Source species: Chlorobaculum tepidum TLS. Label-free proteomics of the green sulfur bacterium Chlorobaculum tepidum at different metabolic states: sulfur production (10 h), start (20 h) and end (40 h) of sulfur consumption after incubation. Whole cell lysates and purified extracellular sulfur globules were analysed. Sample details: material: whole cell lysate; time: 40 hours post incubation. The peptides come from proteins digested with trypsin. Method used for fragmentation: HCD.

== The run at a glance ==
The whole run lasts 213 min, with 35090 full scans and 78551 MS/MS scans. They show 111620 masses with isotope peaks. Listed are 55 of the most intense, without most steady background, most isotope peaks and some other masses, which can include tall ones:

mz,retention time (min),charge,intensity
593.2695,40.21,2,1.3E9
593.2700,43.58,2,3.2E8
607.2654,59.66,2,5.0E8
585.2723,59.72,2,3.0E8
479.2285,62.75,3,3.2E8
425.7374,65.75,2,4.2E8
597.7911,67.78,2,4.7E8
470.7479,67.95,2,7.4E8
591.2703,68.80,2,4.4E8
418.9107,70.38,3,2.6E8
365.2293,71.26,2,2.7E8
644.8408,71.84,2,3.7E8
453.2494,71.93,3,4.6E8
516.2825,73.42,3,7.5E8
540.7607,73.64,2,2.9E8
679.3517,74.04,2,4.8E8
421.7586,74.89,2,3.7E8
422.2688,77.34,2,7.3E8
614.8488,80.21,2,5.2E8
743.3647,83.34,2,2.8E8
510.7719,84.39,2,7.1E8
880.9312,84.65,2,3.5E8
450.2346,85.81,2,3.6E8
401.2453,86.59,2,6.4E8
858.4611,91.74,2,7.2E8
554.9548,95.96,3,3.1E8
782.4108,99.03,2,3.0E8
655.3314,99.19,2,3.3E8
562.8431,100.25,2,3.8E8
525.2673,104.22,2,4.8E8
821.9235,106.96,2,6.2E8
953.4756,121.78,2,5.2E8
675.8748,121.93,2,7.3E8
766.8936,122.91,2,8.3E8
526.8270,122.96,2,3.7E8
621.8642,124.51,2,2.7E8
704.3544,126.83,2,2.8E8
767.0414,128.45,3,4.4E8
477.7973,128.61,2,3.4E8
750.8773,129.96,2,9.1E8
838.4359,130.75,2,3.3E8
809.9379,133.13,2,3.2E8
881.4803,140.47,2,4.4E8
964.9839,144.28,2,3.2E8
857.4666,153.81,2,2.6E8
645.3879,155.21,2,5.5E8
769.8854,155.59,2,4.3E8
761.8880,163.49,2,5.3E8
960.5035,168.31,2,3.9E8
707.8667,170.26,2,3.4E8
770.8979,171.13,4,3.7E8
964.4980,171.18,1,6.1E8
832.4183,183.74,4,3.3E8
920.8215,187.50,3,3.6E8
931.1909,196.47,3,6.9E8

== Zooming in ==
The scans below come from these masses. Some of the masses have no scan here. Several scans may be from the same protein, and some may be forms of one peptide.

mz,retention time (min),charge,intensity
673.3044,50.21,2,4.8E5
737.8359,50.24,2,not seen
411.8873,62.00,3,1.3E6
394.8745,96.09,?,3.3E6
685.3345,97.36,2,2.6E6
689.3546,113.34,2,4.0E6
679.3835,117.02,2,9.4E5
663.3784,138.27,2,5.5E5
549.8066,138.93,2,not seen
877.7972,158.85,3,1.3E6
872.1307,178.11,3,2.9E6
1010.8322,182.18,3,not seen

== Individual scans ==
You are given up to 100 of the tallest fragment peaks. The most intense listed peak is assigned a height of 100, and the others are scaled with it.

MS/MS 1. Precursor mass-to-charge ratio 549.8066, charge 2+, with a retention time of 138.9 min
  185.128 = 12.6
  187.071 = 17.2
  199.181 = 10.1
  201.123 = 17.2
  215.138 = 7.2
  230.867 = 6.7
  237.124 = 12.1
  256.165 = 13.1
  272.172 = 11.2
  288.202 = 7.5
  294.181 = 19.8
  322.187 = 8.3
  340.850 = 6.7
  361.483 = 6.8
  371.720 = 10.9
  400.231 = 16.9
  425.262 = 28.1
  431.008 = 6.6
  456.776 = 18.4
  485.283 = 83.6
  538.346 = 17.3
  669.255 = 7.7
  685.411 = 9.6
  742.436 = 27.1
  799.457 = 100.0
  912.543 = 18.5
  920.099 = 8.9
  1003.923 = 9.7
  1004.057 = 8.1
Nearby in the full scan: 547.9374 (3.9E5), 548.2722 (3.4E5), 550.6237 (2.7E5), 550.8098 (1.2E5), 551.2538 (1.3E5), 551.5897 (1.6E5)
Best match: ADLGGFIHIR
Estimated probability: 99%
From: Aminoglycoside phosphotransferase domain-containing protein (CT0831, Q8KE59)
What each peak is: 187.071 -> b2 | 288.202 -> y2 | 371.720 -> y6^2 | 400.231 -> y7^2 | 425.262 -> y3 | 456.776 -> y8^2 | 538.346 -> y4 | 685.411 -> y5 | 742.436 -> y6 | 799.457 -> y7 | 912.543 -> y8

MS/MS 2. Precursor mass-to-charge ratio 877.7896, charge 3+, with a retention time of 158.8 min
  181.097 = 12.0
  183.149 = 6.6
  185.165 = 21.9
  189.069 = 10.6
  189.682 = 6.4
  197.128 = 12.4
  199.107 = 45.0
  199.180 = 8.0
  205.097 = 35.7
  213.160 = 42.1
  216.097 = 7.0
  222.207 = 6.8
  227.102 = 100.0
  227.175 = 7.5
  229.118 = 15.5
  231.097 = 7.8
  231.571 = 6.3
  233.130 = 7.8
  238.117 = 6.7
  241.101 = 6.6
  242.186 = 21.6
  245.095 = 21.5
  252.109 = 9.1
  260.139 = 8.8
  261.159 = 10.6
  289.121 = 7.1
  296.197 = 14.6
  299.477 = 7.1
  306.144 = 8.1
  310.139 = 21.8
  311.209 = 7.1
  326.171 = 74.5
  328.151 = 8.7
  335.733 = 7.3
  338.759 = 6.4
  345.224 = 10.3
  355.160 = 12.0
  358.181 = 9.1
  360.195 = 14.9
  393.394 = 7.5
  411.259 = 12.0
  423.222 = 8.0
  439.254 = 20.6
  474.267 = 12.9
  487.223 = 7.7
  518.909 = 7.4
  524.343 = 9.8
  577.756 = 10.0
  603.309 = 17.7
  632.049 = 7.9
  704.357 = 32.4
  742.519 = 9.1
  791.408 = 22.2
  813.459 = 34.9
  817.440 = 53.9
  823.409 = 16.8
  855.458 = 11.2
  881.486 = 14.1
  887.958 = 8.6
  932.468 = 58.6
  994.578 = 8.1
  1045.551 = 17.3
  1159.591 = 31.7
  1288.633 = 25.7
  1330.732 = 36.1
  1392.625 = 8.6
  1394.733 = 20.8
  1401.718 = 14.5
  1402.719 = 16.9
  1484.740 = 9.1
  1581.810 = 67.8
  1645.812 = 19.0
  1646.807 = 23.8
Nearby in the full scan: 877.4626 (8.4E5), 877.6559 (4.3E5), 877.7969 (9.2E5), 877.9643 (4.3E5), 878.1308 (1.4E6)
Best match: no reliable match

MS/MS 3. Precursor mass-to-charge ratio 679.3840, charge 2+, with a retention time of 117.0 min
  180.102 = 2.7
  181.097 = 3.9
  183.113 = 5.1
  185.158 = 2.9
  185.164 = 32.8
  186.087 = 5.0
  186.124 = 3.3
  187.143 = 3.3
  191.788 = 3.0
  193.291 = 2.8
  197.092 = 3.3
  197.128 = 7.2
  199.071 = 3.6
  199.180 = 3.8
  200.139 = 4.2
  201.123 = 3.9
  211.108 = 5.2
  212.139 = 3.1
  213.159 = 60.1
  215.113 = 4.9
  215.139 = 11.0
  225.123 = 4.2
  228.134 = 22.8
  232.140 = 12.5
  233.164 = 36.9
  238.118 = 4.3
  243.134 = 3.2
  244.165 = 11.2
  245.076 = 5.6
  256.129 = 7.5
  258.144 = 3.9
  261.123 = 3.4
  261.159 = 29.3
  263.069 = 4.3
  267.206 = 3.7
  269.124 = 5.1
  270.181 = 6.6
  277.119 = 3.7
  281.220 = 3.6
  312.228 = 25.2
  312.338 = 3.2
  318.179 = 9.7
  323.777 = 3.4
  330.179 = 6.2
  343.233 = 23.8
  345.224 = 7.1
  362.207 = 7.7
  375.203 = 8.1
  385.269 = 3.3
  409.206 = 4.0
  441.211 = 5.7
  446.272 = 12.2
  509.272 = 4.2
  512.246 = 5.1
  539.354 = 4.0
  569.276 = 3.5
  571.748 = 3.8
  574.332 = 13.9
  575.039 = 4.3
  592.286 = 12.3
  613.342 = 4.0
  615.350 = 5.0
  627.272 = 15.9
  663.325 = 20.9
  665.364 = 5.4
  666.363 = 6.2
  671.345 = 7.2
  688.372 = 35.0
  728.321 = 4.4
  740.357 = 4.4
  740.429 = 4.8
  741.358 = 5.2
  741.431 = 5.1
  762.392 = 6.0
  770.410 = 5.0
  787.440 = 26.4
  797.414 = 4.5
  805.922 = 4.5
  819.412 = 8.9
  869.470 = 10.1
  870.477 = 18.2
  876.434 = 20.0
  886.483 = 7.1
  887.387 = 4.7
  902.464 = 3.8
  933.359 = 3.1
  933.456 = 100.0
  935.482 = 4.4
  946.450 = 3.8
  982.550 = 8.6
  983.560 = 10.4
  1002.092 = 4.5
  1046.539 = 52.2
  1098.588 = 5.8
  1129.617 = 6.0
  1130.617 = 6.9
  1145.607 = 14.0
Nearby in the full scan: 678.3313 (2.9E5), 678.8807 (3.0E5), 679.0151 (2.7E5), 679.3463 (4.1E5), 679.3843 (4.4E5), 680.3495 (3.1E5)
Best match: VLVLGGGVAGMSAAR
Estimated probability: 99%
From: Alanine dehydrogenase (ald, Q8KEI3)
What each peak is: 185.164 -> a2 | 213.159 -> b2 | 270.181 -> internal VLG | 312.228 -> b3 | 539.354 -> b6 | 592.286 -> y6 | 663.325 -> y7 | 762.392 -> y8 | 819.412 -> y9 | 876.434 -> y10 | 933.456 -> y11 | 1046.539 -> y12 | 1145.607 -> y13
Another precursor seems to contribute: LNFIESNPVPVK, charge 2, m/z 678.88; its peaks: 228.134 -> b2 | 343.233 -> y3 | 375.203 -> b3 | 740.429 -> y7 | 869.470 -> y8 | 982.550 -> y9 | 1129.617 -> y10

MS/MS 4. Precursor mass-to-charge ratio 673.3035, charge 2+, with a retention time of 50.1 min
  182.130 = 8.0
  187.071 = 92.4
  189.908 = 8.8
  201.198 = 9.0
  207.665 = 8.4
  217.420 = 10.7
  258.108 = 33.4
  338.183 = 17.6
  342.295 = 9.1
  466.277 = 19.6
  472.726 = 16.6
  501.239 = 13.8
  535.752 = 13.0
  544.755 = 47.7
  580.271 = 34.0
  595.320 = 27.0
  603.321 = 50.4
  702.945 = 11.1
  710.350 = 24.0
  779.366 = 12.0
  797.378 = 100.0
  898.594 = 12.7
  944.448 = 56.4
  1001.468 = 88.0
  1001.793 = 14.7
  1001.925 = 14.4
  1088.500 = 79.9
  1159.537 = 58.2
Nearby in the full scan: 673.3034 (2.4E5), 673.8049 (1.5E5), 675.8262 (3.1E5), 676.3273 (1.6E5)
Best match: GEASGFSDEKYR
Estimated probability: 99%
From: Alanine dehydrogenase (ald, Q8KEI3)
What each peak is: 187.071 -> b2 | 258.108 -> b3 | 338.183 -> y2 | 466.277 -> y3 | 472.726 -> y7^2 | 501.239 -> y8^2 | 535.752 -> y9-H2O^2 | 544.755 -> y9^2 | 580.271 -> y10^2 | 595.320 -> y4 | 710.350 -> y5 | 779.366 -> y6-H2O | 797.378 -> y6 | 944.448 -> y7 | 1001.468 -> y8 | 1088.500 -> y9 | 1159.537 -> y10

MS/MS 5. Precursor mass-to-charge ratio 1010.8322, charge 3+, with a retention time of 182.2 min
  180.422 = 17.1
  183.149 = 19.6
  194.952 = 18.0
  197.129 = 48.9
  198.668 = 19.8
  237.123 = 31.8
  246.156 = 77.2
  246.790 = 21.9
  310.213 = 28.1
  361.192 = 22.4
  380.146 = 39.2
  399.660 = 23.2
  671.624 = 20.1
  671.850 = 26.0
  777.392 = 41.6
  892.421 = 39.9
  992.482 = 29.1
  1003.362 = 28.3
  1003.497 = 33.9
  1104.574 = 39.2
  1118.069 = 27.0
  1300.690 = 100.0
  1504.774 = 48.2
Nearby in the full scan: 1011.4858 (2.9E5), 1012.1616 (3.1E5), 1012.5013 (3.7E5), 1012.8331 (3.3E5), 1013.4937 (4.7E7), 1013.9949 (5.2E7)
Best match: TYDVM(ox)LDAASTALSAGFPVIVDATFPDAR
Estimated probability: 90%
From: Aminoglycoside phosphotransferase domain-containing protein (CT0831, Q8KE59)
What each peak is: 197.129 -> internal PV | 237.123 -> a2 | 246.156 -> y2 | 310.213 -> internal PVI | 380.146 -> b3 | 777.392 -> y7 | 892.421 -> y8 | 1104.574 -> y10 | 1300.690 -> y12 | 1504.774 -> y14

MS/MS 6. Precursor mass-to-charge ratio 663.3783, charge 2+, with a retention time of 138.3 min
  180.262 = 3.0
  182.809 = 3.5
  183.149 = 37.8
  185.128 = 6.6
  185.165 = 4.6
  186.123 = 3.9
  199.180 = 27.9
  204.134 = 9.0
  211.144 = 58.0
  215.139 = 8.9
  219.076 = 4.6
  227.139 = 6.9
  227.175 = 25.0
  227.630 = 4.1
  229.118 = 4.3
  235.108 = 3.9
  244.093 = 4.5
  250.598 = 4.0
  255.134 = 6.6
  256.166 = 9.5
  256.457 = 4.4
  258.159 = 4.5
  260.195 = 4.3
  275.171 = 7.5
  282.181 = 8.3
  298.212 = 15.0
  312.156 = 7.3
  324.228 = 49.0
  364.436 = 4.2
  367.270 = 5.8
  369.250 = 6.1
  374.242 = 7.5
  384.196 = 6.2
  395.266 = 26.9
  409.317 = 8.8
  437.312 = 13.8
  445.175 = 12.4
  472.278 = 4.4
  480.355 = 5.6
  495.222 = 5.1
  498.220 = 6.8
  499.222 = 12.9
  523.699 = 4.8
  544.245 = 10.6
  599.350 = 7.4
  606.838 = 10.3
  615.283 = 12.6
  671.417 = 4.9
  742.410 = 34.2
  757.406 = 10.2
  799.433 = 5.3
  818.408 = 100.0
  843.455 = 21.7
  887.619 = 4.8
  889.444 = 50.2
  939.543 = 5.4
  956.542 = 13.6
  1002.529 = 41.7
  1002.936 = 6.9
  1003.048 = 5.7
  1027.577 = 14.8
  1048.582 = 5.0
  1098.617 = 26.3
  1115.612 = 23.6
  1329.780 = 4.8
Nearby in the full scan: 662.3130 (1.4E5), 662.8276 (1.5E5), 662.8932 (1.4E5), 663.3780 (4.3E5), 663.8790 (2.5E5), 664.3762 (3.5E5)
Best match: LPLLAPMSEVAGK
Estimated probability: 99%
From: Alanine dehydrogenase (ald, Q8KEI3)
What each peak is: 183.149 -> a2 | 185.128 -> internal LA | 186.123 -> y2-H2O | 204.134 -> y2 | 211.144 -> b2 | 229.118 -> internal EV | 275.171 -> y3 | 282.181 -> internal LAP | 324.228 -> b3 | 374.242 -> y4 | 395.266 -> internal PLLA | 409.317 -> a4 | 437.312 -> b4 | 445.175 -> internal PMSE | 544.245 -> internal PMSEV | 606.838 -> y12^2 | 615.283 -> internal PMSEVA | 818.408 -> y8 | 889.444 -> y9 | 1002.529 -> y10 | 1115.612 -> y11
Another precursor seems to contribute: LLAALTPVELER, charge 2, m/z 662.90; its peaks: 227.175 -> b2 | 298.212 -> b3 | 369.250 -> b4 | 742.410 -> y6 | 843.455 -> y7 | 956.542 -> y8 | 1027.577 -> y9 | 1098.617 -> y10

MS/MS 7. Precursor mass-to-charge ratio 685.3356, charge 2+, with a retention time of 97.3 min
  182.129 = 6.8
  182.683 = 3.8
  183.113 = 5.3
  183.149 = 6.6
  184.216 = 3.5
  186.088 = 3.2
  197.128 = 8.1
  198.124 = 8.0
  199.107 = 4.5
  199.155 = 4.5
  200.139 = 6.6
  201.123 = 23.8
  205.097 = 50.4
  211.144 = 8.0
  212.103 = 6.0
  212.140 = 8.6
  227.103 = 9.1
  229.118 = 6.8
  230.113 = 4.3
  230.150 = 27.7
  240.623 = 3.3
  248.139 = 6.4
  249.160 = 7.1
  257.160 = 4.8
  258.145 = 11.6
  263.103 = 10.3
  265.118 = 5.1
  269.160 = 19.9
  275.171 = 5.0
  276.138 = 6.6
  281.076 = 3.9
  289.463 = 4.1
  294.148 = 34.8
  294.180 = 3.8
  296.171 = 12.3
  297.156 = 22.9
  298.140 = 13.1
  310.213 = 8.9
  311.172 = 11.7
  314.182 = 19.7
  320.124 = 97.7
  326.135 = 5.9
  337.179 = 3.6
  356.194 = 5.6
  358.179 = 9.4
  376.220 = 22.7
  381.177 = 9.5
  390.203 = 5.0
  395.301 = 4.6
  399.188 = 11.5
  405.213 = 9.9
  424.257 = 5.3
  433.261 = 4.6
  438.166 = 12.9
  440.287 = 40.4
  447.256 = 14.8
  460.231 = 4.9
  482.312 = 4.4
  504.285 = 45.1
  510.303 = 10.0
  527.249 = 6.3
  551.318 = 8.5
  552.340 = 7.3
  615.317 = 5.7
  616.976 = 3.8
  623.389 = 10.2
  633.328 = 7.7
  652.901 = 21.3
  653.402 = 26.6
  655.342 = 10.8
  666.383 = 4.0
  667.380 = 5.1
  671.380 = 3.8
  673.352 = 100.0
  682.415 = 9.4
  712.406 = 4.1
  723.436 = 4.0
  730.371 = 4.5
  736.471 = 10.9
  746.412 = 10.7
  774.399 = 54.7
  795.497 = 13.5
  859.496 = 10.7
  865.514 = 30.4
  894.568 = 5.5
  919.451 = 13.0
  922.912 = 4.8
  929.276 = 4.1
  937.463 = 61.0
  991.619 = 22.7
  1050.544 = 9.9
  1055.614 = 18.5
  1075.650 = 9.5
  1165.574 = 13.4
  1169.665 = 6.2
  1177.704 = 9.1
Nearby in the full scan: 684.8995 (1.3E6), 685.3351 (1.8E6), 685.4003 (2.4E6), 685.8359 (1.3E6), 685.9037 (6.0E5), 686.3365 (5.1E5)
Best match: GFDIYTPEATQK
Estimated probability: 99%
From: Aminoglycoside phosphotransferase domain-containing protein (CT0831, Q8KE59)
What each peak is: 205.097 -> b2 | 257.160 -> y2-H2O | 258.145 -> y2-NH3 | 275.171 -> y2 | 298.140 -> internal PEA | 320.124 -> b3 | 337.179 -> y6^2 | 376.220 -> y3 | 399.188 -> internal TPEA | 447.256 -> y4 | 460.231 -> y8-H2O^2 | 527.249 -> internal PEATQ | 655.342 -> y6-H2O | 673.352 -> y6 | 774.399 -> y7 | 919.451 -> y8-H2O | 937.463 -> y8 | 1050.544 -> y9 | 1165.574 -> y10

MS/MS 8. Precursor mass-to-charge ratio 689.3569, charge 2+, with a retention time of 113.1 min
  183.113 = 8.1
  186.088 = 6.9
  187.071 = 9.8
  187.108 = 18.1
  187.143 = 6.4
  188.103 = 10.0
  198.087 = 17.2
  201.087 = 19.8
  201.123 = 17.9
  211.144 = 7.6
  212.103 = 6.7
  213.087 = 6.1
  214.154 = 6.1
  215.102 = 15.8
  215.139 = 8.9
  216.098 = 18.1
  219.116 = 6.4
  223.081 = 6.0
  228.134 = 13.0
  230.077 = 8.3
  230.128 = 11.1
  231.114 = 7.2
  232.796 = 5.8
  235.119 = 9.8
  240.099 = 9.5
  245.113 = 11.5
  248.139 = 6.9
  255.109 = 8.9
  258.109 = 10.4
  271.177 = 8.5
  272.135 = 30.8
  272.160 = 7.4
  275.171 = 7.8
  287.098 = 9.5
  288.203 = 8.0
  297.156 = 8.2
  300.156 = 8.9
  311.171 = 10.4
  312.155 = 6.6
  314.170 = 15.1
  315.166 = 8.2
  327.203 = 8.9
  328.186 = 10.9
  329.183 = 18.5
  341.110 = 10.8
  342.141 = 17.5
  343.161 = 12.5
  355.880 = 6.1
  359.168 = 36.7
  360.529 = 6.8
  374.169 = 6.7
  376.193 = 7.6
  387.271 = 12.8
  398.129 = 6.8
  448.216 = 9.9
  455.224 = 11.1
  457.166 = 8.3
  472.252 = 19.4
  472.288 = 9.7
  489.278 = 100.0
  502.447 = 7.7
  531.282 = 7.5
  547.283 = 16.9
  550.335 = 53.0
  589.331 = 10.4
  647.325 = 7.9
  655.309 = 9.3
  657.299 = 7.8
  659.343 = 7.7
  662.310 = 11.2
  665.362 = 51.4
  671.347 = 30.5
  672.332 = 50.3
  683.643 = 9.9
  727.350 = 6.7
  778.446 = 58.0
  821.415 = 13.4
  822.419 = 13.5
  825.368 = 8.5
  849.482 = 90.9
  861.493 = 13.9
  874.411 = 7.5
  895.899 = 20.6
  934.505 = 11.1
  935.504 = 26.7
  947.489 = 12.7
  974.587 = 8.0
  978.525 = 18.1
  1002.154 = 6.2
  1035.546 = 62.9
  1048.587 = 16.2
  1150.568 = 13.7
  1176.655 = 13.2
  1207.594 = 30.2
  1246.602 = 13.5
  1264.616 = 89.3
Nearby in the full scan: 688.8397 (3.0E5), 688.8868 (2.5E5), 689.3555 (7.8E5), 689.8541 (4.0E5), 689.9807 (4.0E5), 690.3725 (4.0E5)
Best match: IGGDGEAIDYVIR
Estimated probability: 99%
From: Aminoglycoside phosphotransferase domain-containing protein (CT0831, Q8KE59)
What each peak is: 228.134 -> b3 | 230.077 -> internal GGD | 240.099 -> internal GEA-H2O | 258.109 -> internal GEA | 271.177 -> y2-NH3 | 287.098 -> internal GGDG | 288.203 -> y2 | 300.156 -> internal AID | 314.170 -> internal EAI | 315.166 -> a4 | 343.161 -> b4 | 387.271 -> y3 | 550.335 -> y4 | 665.362 -> y5 | 778.446 -> y6 | 849.482 -> y7 | 978.525 -> y8 | 1035.546 -> y9 | 1150.568 -> y10 | 1207.594 -> y11 | 1246.602 -> y12-H2O | 1264.616 -> y12

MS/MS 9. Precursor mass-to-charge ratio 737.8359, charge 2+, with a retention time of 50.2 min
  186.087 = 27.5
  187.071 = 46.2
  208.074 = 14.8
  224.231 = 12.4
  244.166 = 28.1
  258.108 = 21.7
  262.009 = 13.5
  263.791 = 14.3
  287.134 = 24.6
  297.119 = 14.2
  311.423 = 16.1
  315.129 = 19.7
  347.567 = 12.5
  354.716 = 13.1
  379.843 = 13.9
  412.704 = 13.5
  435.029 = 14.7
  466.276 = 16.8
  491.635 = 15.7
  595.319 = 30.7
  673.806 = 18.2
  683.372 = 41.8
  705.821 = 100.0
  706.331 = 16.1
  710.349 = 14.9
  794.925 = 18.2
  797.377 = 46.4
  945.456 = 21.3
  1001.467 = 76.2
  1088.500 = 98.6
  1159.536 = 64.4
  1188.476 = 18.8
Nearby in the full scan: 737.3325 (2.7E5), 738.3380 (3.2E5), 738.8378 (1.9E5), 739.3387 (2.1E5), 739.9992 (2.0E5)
Best match: GAGEASGFSDEKYR picked at isotope +1
Estimated probability: 99%
From: Alanine dehydrogenase (ald, Q8KEI3)
What each peak is: 186.087 -> b3 | 187.071 -> internal GE | 258.108 -> internal AGE | 287.134 -> a4 | 297.119 -> b4-H2O | 315.129 -> b4 | 466.276 -> y3 | 595.319 -> y4 | 710.349 -> y5 | 797.377 -> y6 | 1001.467 -> y8 | 1088.500 -> y9 | 1159.536 -> y10

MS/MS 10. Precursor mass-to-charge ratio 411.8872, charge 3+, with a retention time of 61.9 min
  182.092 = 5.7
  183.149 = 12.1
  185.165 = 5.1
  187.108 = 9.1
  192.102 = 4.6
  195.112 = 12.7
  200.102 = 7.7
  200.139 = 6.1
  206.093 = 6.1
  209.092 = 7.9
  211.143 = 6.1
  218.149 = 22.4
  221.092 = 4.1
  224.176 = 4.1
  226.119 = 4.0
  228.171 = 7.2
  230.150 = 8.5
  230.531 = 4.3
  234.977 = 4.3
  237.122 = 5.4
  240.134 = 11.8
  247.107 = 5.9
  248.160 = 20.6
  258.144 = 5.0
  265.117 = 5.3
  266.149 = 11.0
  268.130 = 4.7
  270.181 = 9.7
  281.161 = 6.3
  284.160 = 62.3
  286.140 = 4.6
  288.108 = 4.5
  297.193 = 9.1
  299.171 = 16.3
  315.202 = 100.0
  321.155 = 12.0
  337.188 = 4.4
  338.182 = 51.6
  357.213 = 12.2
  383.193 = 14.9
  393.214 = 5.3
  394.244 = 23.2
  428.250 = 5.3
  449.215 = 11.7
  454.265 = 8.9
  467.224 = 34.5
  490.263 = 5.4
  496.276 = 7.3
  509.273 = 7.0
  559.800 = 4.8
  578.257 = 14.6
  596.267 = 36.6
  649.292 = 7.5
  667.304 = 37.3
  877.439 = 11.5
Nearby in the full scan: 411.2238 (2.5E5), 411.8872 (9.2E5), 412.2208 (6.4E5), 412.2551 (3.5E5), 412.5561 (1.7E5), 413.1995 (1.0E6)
Best match: VKEPLAEEYR
Estimated probability: 99%
From: Alanine dehydrogenase (ald, Q8KEI3)
What each peak is: 211.143 -> b2-NH3 | 228.171 -> b2 | 321.155 -> y2-NH3 | 338.182 -> y2 | 357.213 -> b3 | 449.215 -> y3-H2O | 454.265 -> b4 | 467.224 -> y3 | 578.257 -> y4-H2O | 596.267 -> y4 | 649.292 -> y5-H2O | 667.304 -> y5 | 877.439 -> y7

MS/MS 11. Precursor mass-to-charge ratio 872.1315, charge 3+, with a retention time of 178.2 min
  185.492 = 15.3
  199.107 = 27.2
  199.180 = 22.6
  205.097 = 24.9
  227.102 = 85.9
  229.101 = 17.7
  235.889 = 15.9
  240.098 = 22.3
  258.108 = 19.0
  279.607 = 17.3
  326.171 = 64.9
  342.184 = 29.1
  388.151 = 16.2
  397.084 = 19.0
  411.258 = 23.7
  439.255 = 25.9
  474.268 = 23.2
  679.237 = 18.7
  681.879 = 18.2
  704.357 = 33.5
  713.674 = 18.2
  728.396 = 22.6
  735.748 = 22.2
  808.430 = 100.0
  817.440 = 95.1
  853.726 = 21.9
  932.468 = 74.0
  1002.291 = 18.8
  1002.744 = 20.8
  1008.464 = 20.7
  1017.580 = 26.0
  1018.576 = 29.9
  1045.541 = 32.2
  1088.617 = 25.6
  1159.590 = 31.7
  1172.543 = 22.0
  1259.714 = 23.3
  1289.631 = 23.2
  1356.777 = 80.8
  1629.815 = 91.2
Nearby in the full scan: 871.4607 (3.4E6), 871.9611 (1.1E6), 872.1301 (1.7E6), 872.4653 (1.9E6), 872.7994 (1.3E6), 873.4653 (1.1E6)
Best match: FGTPEVILKPMLENLDLTEEVAR
Estimated probability: 90%
From: Aminoglycoside phosphotransferase domain-containing protein (CT0831, Q8KE59)
What each peak is: 205.097 -> b2 | 326.171 -> internal PEV | 342.184 -> internal PML | 439.255 -> internal PEVI | 474.268 -> y4 | 704.357 -> y6 | 728.396 -> b13^2 | 817.440 -> y7 | 932.468 -> y8 | 1159.590 -> y10 | 1629.815 -> y14

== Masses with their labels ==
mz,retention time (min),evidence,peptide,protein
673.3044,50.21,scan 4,GEASGFSDEKYR,ald
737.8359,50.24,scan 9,GAGEASGFSDEKYR picked at isotope +1,ald
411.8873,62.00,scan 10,VKEPLAEEYR,ald
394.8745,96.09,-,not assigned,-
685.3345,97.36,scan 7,GFDIYTPEATQK,Aminoglycoside phosphotransferase domain-containing protein (Q8KE59)
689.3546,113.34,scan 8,IGGDGEAIDYVIR,Aminoglycoside phosphotransferase domain-containing protein (Q8KE59)
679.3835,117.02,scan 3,VLVLGGGVAGMSAAR,ald
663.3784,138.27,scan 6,LPLLAPMSEVAGK,ald
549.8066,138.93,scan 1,ADLGGFIHIR,Aminoglycoside phosphotransferase domain-containing protein (Q8KE59)
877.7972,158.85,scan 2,not assigned,-
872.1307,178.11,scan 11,FGTPEVILKPMLENLDLTEEVAR,Aminoglycoside phosphotransferase domain-containing protein (Q8KE59)
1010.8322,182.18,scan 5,TYDVM(ox)LDAASTALSAGFPVIVDATFPDAR,Aminoglycoside phosphotransferase domain-containing protein (Q8KE59)

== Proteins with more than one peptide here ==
- Scans 1, 5, 7, 8 and 11: 5 peptides of Aminoglycoside phosphotransferase domain-containing protein (CT0831, Q8KE59). These scans cover residues 93-105, 152-174, 357-366 and 387-427 of its 515 residues.
- Scans 3, 4, 6, 9 and 10: 5 peptides of Alanine dehydrogenase (ald, Q8KEI3). These scans cover residues 51-64, 86-95, 138-150 and 182-196 of its 380 residues.